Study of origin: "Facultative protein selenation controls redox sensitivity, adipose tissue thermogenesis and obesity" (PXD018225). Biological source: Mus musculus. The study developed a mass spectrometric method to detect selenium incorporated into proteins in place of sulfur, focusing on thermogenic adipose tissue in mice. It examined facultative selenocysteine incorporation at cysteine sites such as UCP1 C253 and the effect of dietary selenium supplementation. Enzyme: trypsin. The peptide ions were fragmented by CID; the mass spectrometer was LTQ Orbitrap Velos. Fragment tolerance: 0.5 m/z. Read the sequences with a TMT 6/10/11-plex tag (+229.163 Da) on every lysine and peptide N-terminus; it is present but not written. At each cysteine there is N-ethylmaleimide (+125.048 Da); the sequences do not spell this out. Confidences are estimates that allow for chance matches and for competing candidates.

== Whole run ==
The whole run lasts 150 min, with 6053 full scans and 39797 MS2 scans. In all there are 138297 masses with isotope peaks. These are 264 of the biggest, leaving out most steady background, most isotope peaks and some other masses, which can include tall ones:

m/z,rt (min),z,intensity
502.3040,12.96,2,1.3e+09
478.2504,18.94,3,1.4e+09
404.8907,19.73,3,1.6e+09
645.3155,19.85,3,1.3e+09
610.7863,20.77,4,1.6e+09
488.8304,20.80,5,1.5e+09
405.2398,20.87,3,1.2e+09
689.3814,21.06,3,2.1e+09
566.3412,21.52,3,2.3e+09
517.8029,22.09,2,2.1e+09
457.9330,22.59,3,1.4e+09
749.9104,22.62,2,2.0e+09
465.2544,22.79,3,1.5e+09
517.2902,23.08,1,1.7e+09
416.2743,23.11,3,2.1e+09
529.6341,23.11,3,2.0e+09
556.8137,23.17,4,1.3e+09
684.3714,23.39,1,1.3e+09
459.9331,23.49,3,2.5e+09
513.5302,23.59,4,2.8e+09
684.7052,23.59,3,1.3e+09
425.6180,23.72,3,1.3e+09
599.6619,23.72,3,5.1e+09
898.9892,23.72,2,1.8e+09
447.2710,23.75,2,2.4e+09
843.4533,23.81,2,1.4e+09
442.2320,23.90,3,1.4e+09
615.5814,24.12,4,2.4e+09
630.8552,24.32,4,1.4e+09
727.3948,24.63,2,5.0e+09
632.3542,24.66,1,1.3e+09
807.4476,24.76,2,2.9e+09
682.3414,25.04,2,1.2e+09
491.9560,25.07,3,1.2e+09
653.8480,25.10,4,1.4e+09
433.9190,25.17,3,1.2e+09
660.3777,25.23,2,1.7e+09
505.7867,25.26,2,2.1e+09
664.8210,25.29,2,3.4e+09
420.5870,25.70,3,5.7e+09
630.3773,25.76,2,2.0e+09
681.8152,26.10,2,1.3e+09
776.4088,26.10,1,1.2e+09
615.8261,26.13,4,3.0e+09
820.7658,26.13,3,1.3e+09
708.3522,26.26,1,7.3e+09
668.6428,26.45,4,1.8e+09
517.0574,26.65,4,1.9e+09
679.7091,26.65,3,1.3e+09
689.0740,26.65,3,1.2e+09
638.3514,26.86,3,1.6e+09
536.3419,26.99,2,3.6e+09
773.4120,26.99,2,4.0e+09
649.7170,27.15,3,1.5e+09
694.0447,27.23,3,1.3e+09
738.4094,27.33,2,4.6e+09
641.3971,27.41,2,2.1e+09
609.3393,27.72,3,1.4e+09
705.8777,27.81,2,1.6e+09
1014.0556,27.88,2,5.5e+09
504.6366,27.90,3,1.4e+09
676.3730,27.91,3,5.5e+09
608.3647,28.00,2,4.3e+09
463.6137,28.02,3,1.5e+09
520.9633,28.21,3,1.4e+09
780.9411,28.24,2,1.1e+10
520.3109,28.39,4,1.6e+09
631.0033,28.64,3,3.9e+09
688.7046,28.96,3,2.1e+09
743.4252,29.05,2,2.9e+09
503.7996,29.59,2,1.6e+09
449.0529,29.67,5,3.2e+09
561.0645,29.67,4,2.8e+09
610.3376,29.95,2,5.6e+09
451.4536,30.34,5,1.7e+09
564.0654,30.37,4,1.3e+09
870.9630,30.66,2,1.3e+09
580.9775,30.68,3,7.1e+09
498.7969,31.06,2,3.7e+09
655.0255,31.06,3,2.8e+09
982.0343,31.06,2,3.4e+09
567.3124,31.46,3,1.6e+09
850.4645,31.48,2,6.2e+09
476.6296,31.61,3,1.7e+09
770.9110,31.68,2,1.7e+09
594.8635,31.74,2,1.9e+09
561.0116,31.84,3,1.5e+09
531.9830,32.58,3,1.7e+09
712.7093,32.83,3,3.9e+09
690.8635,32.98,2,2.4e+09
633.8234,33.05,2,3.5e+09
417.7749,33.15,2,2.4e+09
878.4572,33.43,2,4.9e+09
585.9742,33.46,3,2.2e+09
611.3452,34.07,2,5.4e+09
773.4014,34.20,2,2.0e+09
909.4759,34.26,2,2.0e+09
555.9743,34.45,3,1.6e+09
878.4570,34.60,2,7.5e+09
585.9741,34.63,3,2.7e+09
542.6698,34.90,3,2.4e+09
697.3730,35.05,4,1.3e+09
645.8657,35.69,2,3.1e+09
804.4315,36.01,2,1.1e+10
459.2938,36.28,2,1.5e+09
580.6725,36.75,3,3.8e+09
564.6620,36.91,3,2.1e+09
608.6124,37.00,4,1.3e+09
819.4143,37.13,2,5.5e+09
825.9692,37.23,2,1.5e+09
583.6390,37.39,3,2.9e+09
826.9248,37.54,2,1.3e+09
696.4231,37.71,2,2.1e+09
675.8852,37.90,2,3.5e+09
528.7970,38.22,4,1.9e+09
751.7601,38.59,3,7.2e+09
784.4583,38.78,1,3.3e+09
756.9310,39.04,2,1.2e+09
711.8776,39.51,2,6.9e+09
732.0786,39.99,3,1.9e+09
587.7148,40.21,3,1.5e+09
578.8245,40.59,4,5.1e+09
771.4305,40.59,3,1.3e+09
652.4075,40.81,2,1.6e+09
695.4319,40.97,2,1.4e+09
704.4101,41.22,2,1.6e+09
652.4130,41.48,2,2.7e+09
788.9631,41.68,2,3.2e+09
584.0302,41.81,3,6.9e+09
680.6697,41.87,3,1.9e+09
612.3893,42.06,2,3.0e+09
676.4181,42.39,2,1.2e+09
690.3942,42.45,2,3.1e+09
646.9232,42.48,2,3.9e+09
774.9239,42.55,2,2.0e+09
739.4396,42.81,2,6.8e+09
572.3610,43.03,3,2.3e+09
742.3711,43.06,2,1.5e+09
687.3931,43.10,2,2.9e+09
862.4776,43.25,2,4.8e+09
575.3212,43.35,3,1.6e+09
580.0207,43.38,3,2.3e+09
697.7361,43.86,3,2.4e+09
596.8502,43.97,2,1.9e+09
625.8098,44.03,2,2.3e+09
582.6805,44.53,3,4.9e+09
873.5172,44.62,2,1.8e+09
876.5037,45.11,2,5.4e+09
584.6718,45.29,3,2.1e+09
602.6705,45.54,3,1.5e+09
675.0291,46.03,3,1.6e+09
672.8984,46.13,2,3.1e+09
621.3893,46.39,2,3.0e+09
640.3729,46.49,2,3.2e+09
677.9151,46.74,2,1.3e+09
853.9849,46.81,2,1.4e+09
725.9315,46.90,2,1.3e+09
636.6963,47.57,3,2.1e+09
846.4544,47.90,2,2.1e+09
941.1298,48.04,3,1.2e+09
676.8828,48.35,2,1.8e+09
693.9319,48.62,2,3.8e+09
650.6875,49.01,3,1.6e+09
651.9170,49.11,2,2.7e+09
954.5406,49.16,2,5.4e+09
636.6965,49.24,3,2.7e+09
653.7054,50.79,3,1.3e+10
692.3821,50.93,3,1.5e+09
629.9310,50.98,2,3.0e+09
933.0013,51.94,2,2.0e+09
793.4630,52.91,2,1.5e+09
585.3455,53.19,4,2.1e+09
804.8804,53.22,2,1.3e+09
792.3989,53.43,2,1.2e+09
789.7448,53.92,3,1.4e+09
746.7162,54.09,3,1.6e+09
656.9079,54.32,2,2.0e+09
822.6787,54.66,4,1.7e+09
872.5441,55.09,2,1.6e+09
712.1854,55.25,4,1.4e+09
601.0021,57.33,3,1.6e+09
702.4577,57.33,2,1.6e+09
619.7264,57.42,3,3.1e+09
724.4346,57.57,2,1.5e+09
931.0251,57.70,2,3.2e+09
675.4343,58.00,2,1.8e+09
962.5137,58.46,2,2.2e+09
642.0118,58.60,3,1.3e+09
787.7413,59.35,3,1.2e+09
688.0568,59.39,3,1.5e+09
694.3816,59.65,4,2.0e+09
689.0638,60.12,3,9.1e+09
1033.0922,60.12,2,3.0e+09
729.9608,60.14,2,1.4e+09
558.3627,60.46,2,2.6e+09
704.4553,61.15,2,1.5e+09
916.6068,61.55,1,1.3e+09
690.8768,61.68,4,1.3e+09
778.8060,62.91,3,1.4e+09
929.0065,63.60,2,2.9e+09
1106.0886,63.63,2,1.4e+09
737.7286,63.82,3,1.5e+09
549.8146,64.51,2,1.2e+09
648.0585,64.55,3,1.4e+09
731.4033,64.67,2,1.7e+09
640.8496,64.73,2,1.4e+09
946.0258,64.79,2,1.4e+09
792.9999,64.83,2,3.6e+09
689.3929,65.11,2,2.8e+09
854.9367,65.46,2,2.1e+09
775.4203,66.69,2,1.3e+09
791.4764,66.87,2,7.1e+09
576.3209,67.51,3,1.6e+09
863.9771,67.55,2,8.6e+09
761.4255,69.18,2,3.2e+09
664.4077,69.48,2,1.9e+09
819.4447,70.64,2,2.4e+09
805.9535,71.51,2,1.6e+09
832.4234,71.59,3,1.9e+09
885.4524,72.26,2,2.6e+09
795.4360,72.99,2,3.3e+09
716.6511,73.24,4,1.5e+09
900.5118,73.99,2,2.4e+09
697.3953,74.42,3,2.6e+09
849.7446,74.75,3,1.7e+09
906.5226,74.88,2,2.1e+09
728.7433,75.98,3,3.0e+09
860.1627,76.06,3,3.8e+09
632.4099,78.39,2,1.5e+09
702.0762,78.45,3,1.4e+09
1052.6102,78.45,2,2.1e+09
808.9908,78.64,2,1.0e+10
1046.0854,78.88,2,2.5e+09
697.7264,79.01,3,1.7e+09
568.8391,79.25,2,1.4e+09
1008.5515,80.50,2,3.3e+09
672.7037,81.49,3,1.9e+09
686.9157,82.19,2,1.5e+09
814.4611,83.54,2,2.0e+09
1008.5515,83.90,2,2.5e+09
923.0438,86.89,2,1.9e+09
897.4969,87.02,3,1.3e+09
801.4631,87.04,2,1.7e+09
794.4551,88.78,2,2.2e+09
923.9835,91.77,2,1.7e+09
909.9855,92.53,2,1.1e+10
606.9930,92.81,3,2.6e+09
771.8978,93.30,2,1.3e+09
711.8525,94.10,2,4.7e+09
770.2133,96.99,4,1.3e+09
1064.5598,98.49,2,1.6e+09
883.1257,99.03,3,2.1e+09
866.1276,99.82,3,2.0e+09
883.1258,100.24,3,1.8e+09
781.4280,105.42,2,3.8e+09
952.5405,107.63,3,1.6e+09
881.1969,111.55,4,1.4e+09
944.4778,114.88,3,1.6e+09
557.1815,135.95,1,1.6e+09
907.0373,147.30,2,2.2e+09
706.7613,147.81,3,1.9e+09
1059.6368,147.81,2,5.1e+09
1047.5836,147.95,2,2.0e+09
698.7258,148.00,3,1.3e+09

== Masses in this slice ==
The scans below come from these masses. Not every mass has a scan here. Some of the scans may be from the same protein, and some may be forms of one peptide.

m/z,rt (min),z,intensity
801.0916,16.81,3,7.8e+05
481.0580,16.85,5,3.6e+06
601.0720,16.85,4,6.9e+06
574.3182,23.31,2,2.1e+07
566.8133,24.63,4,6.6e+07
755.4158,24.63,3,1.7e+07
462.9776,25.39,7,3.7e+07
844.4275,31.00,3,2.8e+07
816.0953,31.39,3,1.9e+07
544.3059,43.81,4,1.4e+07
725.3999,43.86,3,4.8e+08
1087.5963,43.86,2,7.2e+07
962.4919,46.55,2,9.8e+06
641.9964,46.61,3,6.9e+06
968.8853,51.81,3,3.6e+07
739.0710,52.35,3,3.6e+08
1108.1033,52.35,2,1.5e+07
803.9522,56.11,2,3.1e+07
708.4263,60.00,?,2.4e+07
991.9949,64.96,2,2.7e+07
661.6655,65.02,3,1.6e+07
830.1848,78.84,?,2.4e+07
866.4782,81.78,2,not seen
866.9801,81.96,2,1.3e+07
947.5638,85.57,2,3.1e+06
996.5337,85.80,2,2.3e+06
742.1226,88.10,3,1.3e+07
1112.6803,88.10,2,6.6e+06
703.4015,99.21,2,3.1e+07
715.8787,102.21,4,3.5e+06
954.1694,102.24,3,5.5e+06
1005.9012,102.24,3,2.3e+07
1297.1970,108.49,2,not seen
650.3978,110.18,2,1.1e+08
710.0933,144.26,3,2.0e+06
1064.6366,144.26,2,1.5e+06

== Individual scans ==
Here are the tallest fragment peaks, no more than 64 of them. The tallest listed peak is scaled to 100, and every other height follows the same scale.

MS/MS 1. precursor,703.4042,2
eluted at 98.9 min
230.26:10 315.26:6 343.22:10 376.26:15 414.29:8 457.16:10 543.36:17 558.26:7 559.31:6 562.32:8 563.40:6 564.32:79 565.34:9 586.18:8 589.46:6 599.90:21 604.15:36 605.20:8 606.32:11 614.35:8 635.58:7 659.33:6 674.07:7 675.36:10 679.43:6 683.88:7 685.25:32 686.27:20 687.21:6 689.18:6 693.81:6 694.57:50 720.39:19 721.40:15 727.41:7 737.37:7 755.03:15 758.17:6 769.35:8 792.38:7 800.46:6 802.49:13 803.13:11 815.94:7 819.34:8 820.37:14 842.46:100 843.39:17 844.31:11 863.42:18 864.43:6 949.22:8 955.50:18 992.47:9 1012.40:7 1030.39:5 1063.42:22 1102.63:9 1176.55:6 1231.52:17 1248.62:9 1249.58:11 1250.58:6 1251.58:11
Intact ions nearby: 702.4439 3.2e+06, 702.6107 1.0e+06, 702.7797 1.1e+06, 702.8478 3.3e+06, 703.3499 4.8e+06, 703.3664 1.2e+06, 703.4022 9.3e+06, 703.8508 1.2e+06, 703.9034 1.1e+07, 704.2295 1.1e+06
Best candidate: LAEALDLFER - almost certain
Source protein: Pentatricopeptide repeat-containing protein 1, mitochondrial (Ptcd1, Q8C2E4)
Marked peaks: 315.26 [a1] | 343.22 [b1] | 414.29 [b2] | 543.36 [b3] | 564.32 [y4] | 565.34 [y4 M+1] | 614.35 [b4] | 679.43 [y5] | 694.57 [prec-H2O^2] | 727.41 [b5] | 792.38 [y6] | 842.46 [b6] | 843.39 [b6 M+1] | 863.42 [y7] | 864.43 [y7 M+1] | 955.50 [b7] | 992.47 [y8] | 1063.42 [y9] | 1102.63 [b8] | 1231.52 [b9]

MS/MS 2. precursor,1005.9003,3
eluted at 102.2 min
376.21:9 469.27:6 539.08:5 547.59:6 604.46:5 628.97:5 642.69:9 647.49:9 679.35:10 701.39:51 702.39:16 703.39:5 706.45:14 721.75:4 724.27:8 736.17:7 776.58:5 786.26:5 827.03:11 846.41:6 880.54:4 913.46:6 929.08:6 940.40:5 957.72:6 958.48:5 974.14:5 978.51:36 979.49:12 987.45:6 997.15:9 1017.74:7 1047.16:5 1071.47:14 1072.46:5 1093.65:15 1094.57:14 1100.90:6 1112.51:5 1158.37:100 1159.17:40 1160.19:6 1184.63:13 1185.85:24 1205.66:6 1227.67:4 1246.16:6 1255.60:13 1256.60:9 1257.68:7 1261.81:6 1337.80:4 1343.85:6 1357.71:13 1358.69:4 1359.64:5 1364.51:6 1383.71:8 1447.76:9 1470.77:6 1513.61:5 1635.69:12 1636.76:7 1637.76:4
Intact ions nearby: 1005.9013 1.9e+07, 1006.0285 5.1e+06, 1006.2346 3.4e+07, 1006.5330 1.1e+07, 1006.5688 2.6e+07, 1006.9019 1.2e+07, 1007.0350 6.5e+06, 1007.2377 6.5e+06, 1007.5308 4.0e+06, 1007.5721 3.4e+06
Best candidate: unidentified

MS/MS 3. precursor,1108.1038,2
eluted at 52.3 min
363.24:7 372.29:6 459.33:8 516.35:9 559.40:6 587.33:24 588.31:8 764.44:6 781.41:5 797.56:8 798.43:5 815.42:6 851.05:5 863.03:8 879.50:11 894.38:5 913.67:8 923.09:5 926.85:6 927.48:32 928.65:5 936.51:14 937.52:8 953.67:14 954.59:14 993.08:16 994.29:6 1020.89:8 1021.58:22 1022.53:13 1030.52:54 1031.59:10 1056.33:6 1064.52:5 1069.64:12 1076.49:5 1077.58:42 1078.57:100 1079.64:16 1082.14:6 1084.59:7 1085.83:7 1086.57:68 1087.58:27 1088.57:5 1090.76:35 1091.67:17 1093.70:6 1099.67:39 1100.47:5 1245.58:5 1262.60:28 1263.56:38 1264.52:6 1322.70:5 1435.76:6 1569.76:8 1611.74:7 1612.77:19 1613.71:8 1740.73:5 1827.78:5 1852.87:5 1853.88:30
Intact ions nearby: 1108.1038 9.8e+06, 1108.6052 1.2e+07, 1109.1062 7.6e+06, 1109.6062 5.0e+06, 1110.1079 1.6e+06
Best candidate: AASGAPLRPATVLGTMEMGR - almost certain
Source protein: Aflatoxin B1 aldehyde reductase member 2 (Akr7a2, Q8CG76)
Marked peaks: 363.24 [y3] | 372.29 [b2] | 459.33 [b3] | 516.35 [b4] | 559.40 [a5] | 587.33 [b5] | 588.31 [b5 M+1] | 764.44 [y7-NH3] | 781.41 [y7] | 797.56 [b7] | 798.43 [b7 M+1] | 894.38 [y8] | 913.67 [y18-H2O^2] | 927.48 [b17^2] | 936.51 [b8-NH3] | 937.52 [b8-NH3 M+1] | 953.67 [b8] | 1020.89 [b19^2] | 1076.49 [y10-H2O] | 1077.58 [y10-NH3] | 1093.70 [a10] | 1245.58 [y12-NH3] | 1262.60 [y12] | 1611.74 [y15-NH3] | 1852.87 [b17]

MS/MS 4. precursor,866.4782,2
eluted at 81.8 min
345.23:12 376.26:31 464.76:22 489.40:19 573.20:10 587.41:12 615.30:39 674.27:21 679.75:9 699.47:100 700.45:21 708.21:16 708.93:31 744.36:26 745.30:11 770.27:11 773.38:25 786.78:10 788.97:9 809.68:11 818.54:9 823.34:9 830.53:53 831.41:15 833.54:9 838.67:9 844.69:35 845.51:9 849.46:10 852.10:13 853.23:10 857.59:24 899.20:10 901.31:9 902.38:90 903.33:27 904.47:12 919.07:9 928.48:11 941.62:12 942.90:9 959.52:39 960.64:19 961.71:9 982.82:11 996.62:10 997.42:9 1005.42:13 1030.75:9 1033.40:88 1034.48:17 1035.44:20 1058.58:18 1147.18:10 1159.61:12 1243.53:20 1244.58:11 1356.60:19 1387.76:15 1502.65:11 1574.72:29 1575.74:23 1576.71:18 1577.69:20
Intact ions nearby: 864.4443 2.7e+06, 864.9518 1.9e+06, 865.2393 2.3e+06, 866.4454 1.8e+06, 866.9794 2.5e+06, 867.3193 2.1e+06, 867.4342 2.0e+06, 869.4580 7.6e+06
Best candidate: DCTVEMPILK - almost certain
Source protein: C-terminal-binding protein 1 (Ctbp1, O88712) (or a close relative)
Marked peaks: 345.23 [b1] | 376.26 [y1] | 489.40 [y2] | 573.20 [b2] | 674.27 [b3] | 699.47 [y4] | 700.45 [y4 M+1] | 773.38 [b4] | 830.53 [y5] | 831.41 [y5 M+1] | 857.59 [prec-H2O^2] | 902.38 [b5] | 903.33 [b5 M+1] | 959.52 [y6] | 960.64 [y6 M+1] | 1005.42 [a6] | 1033.40 [b6] | 1034.48 [b6 M+1] | 1058.58 [y7] | 1159.61 [y8] | 1243.53 [b8] | 1244.58 [b8 M+1] | 1356.60 [b9] | 1387.76 [y9]

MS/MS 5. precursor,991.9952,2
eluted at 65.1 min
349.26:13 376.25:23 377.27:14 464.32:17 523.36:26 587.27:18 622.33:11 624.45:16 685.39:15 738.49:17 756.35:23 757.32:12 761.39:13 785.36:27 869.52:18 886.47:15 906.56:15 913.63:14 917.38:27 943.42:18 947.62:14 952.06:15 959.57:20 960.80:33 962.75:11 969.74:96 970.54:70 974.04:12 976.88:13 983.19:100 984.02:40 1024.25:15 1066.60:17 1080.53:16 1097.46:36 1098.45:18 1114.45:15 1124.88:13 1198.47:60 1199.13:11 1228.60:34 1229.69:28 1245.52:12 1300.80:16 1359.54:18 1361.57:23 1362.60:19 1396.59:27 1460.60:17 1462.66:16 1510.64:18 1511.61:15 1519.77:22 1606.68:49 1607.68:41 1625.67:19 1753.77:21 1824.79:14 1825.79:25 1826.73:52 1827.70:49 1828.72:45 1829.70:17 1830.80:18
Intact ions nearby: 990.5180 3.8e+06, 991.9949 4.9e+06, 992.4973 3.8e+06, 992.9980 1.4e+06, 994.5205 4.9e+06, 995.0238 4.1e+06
Best candidate: FSGTYTCMNTFK - almost certain
Source protein: Short-chain dehydrogenase/reductase 3 (Dhrs3, O88876)
Marked peaks: 349.26 [a1] | 376.25 [y1] | 464.32 [b2] | 523.36 [y2] | 622.33 [b4] | 624.45 [y3] | 738.49 [y4] | 785.36 [b5] | 869.52 [y5] | 886.47 [b6] | 983.19 [prec-H2O^2] | 1080.53 [y6-NH3] | 1097.46 [y6] | 1098.45 [y6 M+1] | 1114.45 [b7] | 1198.47 [y7] | 1245.52 [b8] | 1359.54 [b9] | 1361.57 [y8] | 1362.60 [y8 M+1] | 1460.60 [b10] | 1462.66 [y9] | 1519.77 [y10] | 1606.68 [y11]

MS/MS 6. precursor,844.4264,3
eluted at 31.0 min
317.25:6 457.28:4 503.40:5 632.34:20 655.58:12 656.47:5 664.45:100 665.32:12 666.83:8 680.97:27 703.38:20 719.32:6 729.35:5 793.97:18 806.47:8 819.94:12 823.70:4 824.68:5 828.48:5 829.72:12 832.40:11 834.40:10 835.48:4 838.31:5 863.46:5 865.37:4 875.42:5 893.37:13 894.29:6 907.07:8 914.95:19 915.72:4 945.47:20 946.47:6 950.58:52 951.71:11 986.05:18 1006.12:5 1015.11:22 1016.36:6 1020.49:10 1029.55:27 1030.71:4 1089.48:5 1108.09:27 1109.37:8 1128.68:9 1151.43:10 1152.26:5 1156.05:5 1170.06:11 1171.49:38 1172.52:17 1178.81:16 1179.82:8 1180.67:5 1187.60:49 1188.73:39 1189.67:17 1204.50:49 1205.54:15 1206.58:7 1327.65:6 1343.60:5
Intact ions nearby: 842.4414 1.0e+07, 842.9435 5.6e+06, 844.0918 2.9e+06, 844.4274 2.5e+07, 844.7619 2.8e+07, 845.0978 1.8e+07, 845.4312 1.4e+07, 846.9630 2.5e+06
Best candidate: SWESSSPVDRPELEAASPTTR - almost certain
Source protein: Zinc finger C3HC-type protein 1 (Zc3hc1, Q80YV2)
Marked peaks: 317.25 [b1] | 457.28 [y4-NH3] | 503.40 [b2] | 632.34 [y6 or b3] | 664.45 [y12^2] | 680.97 [b10^2] | 703.38 [y7] | 719.32 [b4] | 729.35 [b11^2] | 793.97 [b12^2] | 806.47 [b5] | 819.94 [y15^2] | 832.40 [y8] | 863.46 [y16^2] | 865.37 [a6] | 875.42 [b6-H2O] | 893.37 [b6] | 894.29 [b6 M+1] | 907.07 [y17^2] | 914.95 [b14^2] | 945.47 [y9] | 946.47 [y9 M+1] | 950.58 [y18^2 or b15^2] | 986.05 [b16^2] | 1006.12 [y19-H2O^2] | 1015.11 [y19^2] | 1020.49 [b17-H2O^2] | 1029.55 [b17^2] | 1089.48 [b8] | 1108.09 [y20^2] | 1128.68 [b19^2] | 1170.06 [b20-H2O^2] | 1171.49 [y11] | 1172.52 [y11 M+1] | 1204.50 [b9] | 1205.54 [b9 M+1] | 1327.65 [y12] | 1343.60 [b10-NH3]

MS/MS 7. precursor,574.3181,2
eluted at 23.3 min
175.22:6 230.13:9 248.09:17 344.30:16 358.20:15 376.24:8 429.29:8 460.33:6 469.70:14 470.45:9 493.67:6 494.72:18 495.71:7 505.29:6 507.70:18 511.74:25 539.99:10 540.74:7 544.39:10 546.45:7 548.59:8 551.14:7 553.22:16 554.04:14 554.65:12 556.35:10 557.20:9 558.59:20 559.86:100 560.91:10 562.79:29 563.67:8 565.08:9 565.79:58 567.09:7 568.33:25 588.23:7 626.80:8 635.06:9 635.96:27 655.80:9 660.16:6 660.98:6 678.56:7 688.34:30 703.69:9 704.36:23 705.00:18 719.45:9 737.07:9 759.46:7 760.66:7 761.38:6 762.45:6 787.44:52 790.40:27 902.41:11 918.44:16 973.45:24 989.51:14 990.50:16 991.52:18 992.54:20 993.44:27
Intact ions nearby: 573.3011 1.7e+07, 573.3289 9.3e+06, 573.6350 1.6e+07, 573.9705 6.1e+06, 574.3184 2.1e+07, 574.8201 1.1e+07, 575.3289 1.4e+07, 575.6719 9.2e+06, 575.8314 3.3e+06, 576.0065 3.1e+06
Best candidate: QAMQVWR - almost certain
Source protein: Pentatricopeptide repeat-containing protein 1, mitochondrial (Ptcd1, Q8C2E4)
Marked peaks: 175.22 [y1] | 358.20 [b1] | 429.29 [b2] | 460.33 [y3] | 588.23 [y4] | 688.34 [b4] | 719.45 [y5] | 759.46 [a5] | 787.44 [b5] | 790.40 [y6] | 973.45 [b6]

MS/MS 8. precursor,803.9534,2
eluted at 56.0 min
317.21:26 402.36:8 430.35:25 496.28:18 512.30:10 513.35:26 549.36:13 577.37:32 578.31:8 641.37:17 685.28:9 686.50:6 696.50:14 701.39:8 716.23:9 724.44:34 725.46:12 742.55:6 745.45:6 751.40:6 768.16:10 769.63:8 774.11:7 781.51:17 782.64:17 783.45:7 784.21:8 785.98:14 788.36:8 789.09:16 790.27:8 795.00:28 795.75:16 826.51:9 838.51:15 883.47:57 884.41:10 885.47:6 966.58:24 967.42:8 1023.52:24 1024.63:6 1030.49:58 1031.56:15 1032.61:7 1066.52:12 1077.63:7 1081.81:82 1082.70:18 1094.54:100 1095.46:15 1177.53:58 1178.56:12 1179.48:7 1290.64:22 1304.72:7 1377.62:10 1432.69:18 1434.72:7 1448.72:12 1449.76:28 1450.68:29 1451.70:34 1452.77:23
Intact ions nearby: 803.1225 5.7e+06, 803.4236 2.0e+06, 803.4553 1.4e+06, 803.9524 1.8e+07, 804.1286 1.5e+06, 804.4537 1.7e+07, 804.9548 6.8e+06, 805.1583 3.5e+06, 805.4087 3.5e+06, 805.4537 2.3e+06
Best candidate: SLFFGGQGAPLQR - almost certain
Source protein: tRNA endonuclease ANKZF1 (Ankzf1, Q80UU1)
Marked peaks: 317.21 [b1] | 402.36 [a2] | 430.35 [b2] | 496.28 [y4-NH3] | 513.35 [y4] | 549.36 [a3] | 577.37 [b3] | 578.31 [b3 M+1] | 641.37 [y6] | 696.50 [a4] | 724.44 [b4] | 725.46 [b4 M+1] | 751.40 [y7-H2O] | 769.63 [y7] | 781.51 [b5] | 795.00 [prec-H2O^2] | 826.51 [y8] | 838.51 [b6] | 883.47 [y9] | 884.41 [y9 M+1] | 966.58 [b7] | 967.42 [b7 M+1] | 1023.52 [b8] | 1024.63 [b8 M+1] | 1030.49 [y10] | 1031.56 [y10 M+1] | 1077.63 [b9-NH3] | 1094.54 [b9] | 1095.46 [b9 M+1] | 1177.53 [y11] | 1178.56 [y11 M+1] | 1290.64 [y12] | 1304.72 [b11] | 1432.69 [b12]

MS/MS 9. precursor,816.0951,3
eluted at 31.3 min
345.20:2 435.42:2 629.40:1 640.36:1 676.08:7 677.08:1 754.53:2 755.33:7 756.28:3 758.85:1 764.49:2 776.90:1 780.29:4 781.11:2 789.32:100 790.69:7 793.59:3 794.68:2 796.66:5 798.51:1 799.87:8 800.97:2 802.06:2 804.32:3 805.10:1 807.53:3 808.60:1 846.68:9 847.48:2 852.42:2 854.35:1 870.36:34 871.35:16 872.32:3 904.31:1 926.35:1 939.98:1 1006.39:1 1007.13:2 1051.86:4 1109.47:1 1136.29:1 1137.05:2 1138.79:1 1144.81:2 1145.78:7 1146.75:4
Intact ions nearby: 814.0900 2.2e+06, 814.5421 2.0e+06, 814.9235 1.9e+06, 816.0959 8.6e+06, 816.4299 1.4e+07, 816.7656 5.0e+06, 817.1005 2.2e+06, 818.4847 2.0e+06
Best candidate: DSHADDPESIKTQELFR - almost certain
Source protein: Eukaryotic translation initiation factor 4 gamma 3 (Eif4g3, Q80XI3)
Marked peaks: 435.42 [y3] | 676.08 [y9^2] | 755.33 [b5] | 756.28 [b5 M+1] | 789.32 [y11^2] | 793.59 [y6] | 846.68 [y12^2] | 852.42 [b6-H2O] | 870.36 [b6] | 871.35 [b6 M+1] | 1051.86 [y16^2]

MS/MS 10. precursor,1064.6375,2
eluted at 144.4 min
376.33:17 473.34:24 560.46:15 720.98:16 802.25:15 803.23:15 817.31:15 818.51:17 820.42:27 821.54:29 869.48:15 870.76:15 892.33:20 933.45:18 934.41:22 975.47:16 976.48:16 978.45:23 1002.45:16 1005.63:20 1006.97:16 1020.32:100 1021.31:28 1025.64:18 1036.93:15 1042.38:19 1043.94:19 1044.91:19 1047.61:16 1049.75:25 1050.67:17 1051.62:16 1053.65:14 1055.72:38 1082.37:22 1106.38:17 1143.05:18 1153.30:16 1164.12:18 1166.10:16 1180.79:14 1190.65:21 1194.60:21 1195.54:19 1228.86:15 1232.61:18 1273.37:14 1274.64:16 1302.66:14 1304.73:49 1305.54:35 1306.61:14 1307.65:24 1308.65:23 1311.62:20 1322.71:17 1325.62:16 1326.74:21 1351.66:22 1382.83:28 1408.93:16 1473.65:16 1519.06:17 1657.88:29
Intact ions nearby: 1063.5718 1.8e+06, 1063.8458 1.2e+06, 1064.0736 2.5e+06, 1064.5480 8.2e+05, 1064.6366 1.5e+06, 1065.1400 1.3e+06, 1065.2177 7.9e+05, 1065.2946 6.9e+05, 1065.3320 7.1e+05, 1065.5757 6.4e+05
Best candidate: QLPQEIIFLAWSPK - highly likely
Source protein: Anaphase-promoting complex subunit 4 (Anapc4, Q91W96)
Marked peaks: 376.33 [y1] | 473.34 [y2] | 560.46 [y3] | 817.31 [y5] | 1055.72 [prec-H2O^2] | 1190.65 [y8] | 1311.62 [b9] | 1382.83 [b10] | 1657.88 [y12]

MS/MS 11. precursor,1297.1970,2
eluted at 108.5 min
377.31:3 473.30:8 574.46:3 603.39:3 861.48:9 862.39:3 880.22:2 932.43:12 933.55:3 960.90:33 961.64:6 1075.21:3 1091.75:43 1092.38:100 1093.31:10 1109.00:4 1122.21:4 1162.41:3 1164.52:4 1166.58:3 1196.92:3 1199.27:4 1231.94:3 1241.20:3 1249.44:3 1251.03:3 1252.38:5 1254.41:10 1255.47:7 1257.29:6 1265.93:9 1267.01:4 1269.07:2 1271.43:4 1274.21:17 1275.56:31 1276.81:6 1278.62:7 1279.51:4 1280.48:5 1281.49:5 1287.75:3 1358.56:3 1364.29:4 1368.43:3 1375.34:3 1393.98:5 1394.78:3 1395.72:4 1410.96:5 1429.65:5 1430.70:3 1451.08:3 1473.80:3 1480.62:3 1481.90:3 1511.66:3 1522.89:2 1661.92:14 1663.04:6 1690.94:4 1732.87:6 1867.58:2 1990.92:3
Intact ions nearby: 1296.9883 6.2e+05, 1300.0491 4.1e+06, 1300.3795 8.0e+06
Best candidate: FPEEEAPSTVLSQS[Formyl]LFTPK - less likely; FPEEEAPSTVLS[Formyl]QSLFTPK - less likely; FPEEEAPSTVLSQSLFT[Formyl]PK - less likely
Source protein: Dolichyl-diphosphooligosaccharide--protein glycosyltransferase subunit 2 (Rpn2, Q9DBG6), if the peptide is right
Marked peaks (first sequence): 377.31 [b1] | 473.30 [y2] | 574.46 [y3] | 603.39 [b3] | 861.48 [b5] | 862.39 [b5 M+1] | 932.43 [b6] | 933.55 [b6 M+1] | 1109.00 [y18^2] | 1164.52 [y8] | 1429.65 [b11] | 1430.70 [b11 M+1] | 1661.92 [y13] | 1663.04 [y13 M+1] | 1732.87 [y14] | 1990.92 [y16]

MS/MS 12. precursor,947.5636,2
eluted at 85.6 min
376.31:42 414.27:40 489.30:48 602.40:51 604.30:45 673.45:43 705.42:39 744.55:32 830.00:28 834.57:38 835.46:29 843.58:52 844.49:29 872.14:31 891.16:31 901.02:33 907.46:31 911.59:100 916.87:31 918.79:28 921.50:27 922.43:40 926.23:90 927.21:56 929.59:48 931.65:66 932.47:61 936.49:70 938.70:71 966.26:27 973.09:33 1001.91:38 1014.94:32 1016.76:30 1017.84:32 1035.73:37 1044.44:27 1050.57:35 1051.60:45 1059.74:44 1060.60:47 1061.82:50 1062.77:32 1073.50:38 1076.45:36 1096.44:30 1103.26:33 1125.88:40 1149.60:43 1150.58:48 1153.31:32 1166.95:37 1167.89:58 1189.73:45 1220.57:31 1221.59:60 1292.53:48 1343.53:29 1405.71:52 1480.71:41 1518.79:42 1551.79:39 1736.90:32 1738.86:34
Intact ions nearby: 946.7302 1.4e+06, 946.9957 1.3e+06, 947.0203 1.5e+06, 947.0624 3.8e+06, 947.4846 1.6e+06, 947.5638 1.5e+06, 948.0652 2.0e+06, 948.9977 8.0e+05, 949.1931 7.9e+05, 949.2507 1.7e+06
Best candidate: LAYQESEVAALLK selected as M+1 - highly likely
Source protein: Zinc finger SWIM domain-containing protein 8 (Zswim8, Q3UHH1)
Marked peaks: 376.31 [y1] | 414.27 [b2] | 489.30 [y2] | 602.40 [y3] | 673.45 [y4] | 705.42 [b4] | 744.55 [y5] | 834.57 [b5] | 843.58 [y6] | 844.49 [y6 M+1] | 921.50 [b6] | 1050.57 [b7] | 1059.74 [y8] | 1149.60 [b8] | 1220.57 [b9]

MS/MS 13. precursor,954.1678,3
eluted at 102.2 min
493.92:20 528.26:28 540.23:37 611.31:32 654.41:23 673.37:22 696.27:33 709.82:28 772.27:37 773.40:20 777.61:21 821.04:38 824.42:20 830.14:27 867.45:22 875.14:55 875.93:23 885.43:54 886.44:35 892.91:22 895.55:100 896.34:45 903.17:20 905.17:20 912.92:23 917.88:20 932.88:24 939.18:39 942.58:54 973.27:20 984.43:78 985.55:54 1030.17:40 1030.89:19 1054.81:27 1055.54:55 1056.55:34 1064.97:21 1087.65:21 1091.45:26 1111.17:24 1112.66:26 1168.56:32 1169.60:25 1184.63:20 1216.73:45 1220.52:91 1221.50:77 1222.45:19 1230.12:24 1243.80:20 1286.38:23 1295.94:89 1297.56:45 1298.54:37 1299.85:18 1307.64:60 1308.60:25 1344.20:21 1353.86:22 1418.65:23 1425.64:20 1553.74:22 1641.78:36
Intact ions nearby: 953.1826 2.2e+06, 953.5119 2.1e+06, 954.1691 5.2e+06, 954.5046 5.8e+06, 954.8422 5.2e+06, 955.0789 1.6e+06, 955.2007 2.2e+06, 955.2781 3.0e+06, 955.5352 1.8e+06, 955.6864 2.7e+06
Best candidate: TCNVLVALEQQSPDIAQGVHLDR - almost certain
Source protein: S-adenosylmethionine synthase isoform type-2 (Mat2a, Q3THS6)
Marked peaks: 528.26 [b7^2] | 540.23 [y4] | 611.31 [y11^2] | 654.41 [y12^2] | 673.37 [b3] | 696.27 [y6] | 709.82 [y13-NH3^2 or y13-H2O^2] | 772.27 [b4] | 773.40 [b4 M+1] | 777.61 [b11^2] | 821.04 [b12^2] | 824.42 [y7] | 867.45 [b5-H2O] | 885.43 [b5] | 886.44 [b5 M+1] | 895.55 [y8] | 917.88 [b14-H2O^2] | 939.18 [y17^2] | 984.43 [b6] | 985.55 [b6 M+1] | 1055.54 [b7] | 1056.55 [b7 M+1] | 1168.56 [b8] | 1169.60 [b8 M+1] | 1220.52 [y11] | 1221.50 [y11 M+1] | 1230.12 [b20^2] | 1286.38 [b21^2] | 1297.56 [b9] | 1298.54 [b9 M+1] | 1307.64 [y12] | 1308.60 [y12 M+1] | 1418.65 [y13-NH3] | 1425.64 [b10] | 1553.74 [b11]

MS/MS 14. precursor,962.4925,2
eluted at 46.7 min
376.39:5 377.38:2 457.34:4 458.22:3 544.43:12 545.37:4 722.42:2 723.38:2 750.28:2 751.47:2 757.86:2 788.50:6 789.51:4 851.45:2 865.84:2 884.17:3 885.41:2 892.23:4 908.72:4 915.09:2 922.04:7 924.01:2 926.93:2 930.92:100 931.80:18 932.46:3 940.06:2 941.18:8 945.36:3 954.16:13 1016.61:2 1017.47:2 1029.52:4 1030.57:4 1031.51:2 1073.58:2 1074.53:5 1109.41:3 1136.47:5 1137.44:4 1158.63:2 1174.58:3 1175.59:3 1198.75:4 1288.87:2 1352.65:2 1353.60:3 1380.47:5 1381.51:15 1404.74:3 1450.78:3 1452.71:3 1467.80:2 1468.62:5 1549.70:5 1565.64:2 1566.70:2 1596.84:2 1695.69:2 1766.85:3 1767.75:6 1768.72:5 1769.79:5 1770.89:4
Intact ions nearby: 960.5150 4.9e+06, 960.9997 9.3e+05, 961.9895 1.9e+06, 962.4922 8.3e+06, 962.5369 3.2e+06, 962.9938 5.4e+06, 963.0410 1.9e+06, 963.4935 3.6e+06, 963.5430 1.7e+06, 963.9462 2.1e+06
Best candidate: ENGGYTGCPFPAK - highly likely
Source protein: Putative helicase MOV-10 (Mov10, P23249)
Marked peaks: 376.39 [y1] | 544.43 [y3] | 545.37 [y3 M+1] | 722.42 [a5] | 750.28 [b5] | 788.50 [y5] | 789.51 [y5 M+1] | 851.45 [b6] | 1073.58 [y7] | 1136.47 [b8] | 1137.44 [b8 M+1] | 1174.58 [y8] | 1380.47 [b10]

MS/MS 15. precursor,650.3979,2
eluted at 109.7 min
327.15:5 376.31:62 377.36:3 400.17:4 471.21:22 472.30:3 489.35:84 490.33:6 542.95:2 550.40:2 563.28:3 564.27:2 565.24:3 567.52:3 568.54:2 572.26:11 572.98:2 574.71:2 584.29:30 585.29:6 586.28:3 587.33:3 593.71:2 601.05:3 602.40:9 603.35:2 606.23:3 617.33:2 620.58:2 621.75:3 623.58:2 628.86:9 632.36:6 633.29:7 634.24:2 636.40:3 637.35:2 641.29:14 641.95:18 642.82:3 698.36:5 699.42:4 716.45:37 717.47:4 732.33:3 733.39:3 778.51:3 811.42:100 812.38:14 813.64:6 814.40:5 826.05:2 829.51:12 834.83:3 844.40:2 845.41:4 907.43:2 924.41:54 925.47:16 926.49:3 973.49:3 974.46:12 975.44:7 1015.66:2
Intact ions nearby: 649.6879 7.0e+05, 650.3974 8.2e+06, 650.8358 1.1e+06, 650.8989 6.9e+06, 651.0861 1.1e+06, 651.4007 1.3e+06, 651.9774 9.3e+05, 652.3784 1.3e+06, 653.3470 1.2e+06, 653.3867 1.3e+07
Best candidate: unassigned

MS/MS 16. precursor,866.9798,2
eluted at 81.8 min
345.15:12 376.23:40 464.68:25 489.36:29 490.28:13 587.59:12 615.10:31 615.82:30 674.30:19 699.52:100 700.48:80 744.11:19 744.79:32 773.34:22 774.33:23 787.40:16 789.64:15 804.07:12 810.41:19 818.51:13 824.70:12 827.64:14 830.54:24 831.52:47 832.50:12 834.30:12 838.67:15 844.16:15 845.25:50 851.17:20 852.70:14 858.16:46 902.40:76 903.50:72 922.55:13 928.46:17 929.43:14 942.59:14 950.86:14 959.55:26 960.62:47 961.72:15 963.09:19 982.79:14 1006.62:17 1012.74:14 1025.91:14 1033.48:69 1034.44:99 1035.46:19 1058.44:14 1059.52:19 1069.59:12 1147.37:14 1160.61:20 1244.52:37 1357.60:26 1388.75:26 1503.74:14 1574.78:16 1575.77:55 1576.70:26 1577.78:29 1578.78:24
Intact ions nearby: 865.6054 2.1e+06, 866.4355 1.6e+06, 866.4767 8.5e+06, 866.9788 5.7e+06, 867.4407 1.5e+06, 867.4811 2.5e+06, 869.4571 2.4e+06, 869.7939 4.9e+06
Best candidate: DCTVEMPILK selected as M+1 - almost certain
Source protein: C-terminal-binding protein 1 (Ctbp1, O88712) (or a close relative)
Marked peaks: 345.15 [b1] | 376.23 [y1] | 489.36 [y2] | 490.28 [y2 M+1] | 674.30 [b3] | 699.52 [y4] | 773.34 [b4] | 830.54 [y5] | 902.40 [b5] | 942.59 [y6-NH3] | 959.55 [y6] | 1033.48 [b6]

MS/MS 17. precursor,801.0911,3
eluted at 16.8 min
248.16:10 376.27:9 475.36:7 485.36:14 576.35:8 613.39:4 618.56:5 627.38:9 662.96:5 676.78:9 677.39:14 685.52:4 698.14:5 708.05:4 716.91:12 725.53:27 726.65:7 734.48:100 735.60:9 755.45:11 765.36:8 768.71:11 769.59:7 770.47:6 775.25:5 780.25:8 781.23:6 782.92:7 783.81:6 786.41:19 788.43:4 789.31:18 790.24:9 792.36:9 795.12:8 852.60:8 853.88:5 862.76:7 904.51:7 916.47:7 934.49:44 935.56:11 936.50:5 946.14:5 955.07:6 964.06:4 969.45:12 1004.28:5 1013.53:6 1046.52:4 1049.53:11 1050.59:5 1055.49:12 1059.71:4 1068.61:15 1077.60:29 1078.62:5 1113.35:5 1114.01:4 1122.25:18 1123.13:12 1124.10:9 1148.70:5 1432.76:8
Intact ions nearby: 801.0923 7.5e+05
Best candidate: HTTERDFHVDEQTTVK - almost certain
Source protein: Alpha-1-antiproteinase (SERPINA1, P34955, Bos taurus), a common contaminant
Marked peaks: 376.27 [y1] | 475.36 [y2] | 485.36 [b6^2] | 576.35 [y3] | 627.38 [b8^2] | 676.78 [b9^2] | 677.39 [y4] | 698.14 [b4] | 716.91 [y10^2] | 725.53 [b10-H2O^2] | 734.48 [b10^2] | 765.36 [y11-H2O^2] | 788.43 [y5-NH3] | 795.12 [prec-H2O^3] | 852.60 [y12^2] | 853.88 [b12-H2O^2] | 904.51 [b13-H2O^2] | 916.47 [y6-H2O] | 934.49 [y6] | 935.56 [y6 M+1] | 955.07 [b14-H2O^2] | 964.06 [b14^2] | 969.45 [b6] | 1013.53 [b15^2] | 1049.53 [y7] | 1050.59 [y7 M+1] | 1148.70 [y8] | 1432.76 [y10]

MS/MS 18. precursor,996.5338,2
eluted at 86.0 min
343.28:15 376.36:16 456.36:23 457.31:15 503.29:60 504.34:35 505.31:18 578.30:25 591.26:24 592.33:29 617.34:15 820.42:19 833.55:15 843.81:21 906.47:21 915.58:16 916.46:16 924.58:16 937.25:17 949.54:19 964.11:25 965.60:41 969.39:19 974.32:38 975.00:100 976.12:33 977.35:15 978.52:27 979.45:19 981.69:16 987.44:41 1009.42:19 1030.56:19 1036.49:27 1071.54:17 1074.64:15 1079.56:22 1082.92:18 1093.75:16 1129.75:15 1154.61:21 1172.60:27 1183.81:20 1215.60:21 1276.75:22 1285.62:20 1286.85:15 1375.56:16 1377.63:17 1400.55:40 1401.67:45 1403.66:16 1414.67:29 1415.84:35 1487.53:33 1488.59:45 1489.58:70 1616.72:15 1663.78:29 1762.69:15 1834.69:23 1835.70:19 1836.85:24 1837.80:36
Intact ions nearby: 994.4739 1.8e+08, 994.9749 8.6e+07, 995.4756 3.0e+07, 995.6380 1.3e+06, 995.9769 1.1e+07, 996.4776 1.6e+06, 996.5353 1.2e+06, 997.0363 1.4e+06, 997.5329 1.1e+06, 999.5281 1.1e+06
Best candidate: VSAQCLSEIEMAK - almost certain
Source protein: Flotillin-1 (Flot1, O08917)
Marked peaks: 376.36 [y1] | 578.30 [y3] | 820.42 [y5] | 949.54 [y6] | 987.44 [prec-H2O^2] | 1036.49 [y7] | 1154.61 [b8-H2O] | 1172.60 [b8] | 1285.62 [b9] | 1377.63 [y9] | 1414.67 [b10] | 1616.72 [b12] | 1663.78 [y12]

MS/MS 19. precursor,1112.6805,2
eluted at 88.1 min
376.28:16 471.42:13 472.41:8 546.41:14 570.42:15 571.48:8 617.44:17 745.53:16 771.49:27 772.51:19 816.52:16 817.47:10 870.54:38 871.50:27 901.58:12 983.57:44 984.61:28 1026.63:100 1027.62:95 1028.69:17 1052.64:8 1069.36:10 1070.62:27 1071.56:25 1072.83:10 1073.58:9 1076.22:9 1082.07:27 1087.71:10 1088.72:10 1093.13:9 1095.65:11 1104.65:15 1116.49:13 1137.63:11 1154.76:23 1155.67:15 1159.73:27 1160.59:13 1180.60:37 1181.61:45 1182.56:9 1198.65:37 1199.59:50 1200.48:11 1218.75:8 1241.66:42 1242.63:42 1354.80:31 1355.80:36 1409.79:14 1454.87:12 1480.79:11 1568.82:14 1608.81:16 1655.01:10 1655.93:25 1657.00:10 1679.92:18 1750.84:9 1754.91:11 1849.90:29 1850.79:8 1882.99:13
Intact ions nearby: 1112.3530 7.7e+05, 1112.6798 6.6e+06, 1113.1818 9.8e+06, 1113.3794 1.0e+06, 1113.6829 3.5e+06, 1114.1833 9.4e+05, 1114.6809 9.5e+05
Best candidate: LQVSNVLSQPLAQAAVK - almost certain
Source protein: Dolichyl-diphosphooligosaccharide--protein glycosyltransferase subunit 2 (Rpn2, Q9DBG6)
Marked peaks: 376.28 [y1] | 471.42 [b2] | 546.41 [y3] | 570.42 [b3] | 617.44 [y4] | 745.53 [y5] | 771.49 [b5] | 816.52 [y6] | 817.47 [y6 M+1] | 870.54 [b6] | 871.50 [b6 M+1] | 983.57 [b7] | 984.61 [b7 M+1] | 1026.63 [y8] | 1052.64 [b8-H2O] | 1070.62 [b8] | 1137.63 [y9-NH3] | 1154.76 [y9] | 1155.67 [y9 M+1] | 1180.60 [b9-H2O] | 1181.61 [b9-NH3] | 1182.56 [b9-NH3 M+1] | 1198.65 [b9] | 1241.66 [y10] | 1354.80 [y11] | 1655.01 [y14]

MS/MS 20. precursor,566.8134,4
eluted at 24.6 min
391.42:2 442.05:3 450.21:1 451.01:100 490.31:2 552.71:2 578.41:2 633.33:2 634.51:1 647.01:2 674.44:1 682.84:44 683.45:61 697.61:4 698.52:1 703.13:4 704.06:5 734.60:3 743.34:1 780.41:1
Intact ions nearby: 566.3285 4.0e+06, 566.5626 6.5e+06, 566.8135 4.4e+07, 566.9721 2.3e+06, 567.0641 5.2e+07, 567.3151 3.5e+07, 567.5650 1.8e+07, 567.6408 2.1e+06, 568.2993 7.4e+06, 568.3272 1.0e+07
Best candidate: MSQGFPSERDPSALKR - highly likely
Source protein: Eukaryotic translation initiation factor 4 gamma 3 (Eif4g3, Q80XI3)
Marked peaks: 451.01 [y6^2] | 682.84 [b10^2] | 697.61 [b15^3]

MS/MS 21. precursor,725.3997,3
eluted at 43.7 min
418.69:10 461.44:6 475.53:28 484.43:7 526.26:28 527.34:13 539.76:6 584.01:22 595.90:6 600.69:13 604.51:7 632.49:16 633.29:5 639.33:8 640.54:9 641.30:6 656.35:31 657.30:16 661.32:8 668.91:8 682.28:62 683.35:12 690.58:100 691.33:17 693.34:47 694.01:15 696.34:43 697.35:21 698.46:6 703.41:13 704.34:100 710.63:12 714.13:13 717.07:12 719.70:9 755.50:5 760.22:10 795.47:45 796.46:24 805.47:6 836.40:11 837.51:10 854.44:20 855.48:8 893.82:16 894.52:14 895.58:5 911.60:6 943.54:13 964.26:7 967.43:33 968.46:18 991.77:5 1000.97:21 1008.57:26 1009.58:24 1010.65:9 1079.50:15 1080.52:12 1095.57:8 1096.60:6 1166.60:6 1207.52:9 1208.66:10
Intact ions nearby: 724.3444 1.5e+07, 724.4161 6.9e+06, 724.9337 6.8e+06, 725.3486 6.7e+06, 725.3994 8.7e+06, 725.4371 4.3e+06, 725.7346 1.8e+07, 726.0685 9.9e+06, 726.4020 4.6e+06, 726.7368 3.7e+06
Best candidate: APEEPTIQANVVGIHVDR - almost certain
Source protein: Cell surface glycoprotein MUC18 (Mcam, Q8R2Y2)
Marked peaks: 526.26 [y4] | 584.01 [b9^2] | 604.51 [y11^2] | 639.33 [y5] | 656.35 [b4] | 657.30 [b4 M+1] | 661.32 [y12^2] | 690.58 [b11^2] | 696.34 [y6] | 697.35 [y6 M+1] | 719.70 [prec-H2O^3] | 795.47 [y7] | 796.46 [y7 M+1] | 836.40 [b6-H2O] | 854.44 [b6] | 855.48 [b6 M+1] | 893.82 [b15^2] | 894.52 [y8] | 895.58 [y8 M+1] | 967.43 [b7] | 968.46 [b7 M+1] | 1008.57 [y9] | 1079.50 [y10] | 1080.52 [y10 M+1] | 1095.57 [b8] | 1096.60 [b8 M+1] | 1166.60 [b9] | 1207.52 [y11]

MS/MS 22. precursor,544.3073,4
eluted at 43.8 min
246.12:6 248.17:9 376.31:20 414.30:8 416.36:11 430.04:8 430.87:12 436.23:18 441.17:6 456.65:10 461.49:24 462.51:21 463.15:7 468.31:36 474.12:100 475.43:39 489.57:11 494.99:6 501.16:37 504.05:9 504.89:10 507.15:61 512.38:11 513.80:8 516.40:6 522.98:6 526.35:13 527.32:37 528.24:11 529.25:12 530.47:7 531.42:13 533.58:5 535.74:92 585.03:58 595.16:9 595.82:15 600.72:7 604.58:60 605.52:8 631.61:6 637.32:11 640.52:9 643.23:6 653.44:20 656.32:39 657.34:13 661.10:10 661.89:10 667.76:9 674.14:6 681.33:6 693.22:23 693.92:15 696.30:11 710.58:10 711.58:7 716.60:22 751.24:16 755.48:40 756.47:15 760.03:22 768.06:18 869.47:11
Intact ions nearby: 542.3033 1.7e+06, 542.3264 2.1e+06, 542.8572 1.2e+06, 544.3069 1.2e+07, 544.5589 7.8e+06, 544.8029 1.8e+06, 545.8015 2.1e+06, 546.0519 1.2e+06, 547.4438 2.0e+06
Best candidate: none found

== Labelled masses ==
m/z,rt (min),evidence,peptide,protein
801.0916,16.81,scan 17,HTTERDFHVDEQTTVK,"SERPINA1 of Bos taurus, a contaminant"
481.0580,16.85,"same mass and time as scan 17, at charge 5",HTTERDFHVDEQTTVK,"SERPINA1 of Bos taurus, a contaminant"
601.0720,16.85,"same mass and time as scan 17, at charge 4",HTTERDFHVDEQTTVK,"SERPINA1 of Bos taurus, a contaminant"
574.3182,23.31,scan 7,QAMQVWR,Ptcd1
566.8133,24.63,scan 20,MSQGFPSERDPSALKR,Eif4g3
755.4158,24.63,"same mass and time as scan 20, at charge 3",MSQGFPSERDPSALKR,Eif4g3
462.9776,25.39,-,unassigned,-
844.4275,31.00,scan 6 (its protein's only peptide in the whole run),SWESSSPVDRPELEAASPTTR,Zc3hc1 (rests on one peptide)
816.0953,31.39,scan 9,DSHADDPESIKTQELFR,Eif4g3
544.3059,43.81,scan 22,unassigned,-
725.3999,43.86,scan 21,APEEPTIQANVVGIHVDR,Mcam
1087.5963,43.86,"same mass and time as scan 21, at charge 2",APEEPTIQANVVGIHVDR,Mcam
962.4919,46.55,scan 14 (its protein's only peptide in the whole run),ENGGYTGCPFPAK,Mov10 (rests on one peptide)
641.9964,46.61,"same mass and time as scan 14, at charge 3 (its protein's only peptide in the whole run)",ENGGYTGCPFPAK,Mov10 (rests on one peptide)
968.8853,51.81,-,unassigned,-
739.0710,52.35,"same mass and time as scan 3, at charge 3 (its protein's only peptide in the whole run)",AASGAPLRPATVLGTMEMGR,Akr7a2 (rests on one peptide)
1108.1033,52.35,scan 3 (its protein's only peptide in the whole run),AASGAPLRPATVLGTMEMGR,Akr7a2 (rests on one peptide)
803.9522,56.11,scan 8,SLFFGGQGAPLQR,Ankzf1
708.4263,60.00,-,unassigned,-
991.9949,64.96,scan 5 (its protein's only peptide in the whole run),FSGTYTCMNTFK,Dhrs3 (rests on one peptide)
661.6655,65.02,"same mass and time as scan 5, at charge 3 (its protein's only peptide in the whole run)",FSGTYTCMNTFK,Dhrs3 (rests on one peptide)
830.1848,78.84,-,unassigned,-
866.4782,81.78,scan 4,DCTVEMPILK,Ctbp1 (or a close relative)
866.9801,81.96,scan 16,DCTVEMPILK selected as M+1,Ctbp1 (or a close relative)
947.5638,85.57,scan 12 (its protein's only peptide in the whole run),LAYQESEVAALLK selected as M+1,Zswim8 (rests on one peptide)
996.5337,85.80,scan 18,VSAQCLSEIEMAK,Flot1
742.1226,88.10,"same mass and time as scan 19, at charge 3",LQVSNVLSQPLAQAAVK,Rpn2
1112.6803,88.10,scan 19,LQVSNVLSQPLAQAAVK,Rpn2
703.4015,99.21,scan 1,LAEALDLFER,Ptcd1
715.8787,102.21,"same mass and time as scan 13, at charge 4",TCNVLVALEQQSPDIAQGVHLDR,Mat2a
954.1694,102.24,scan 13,TCNVLVALEQQSPDIAQGVHLDR,Mat2a
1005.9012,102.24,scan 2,unassigned,-
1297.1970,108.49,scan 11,FPEEEAPSTVLSQS[Formyl]LFTPK (only a guess),"Rpn2, if the peptide is right"
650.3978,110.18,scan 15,unassigned,-
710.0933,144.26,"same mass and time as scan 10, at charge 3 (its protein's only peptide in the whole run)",QLPQEIIFLAWSPK,Anapc4 (rests on one peptide)
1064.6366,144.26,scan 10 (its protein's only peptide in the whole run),QLPQEIIFLAWSPK,Anapc4 (rests on one peptide)

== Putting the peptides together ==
- Scans 1 and 7: 2 peptides of Pentatricopeptide repeat-containing protein 1, mitochondrial (Ptcd1, Q8C2E4). These scans cover residues 150-159 and 300-306 of its 695 residues.
- Scans 9 and 20: 2 peptides of Eukaryotic translation initiation factor 4 gamma 3 (Eif4g3, Q80XI3). These scans cover residues 543-558 and 735-751 of its 1579 residues.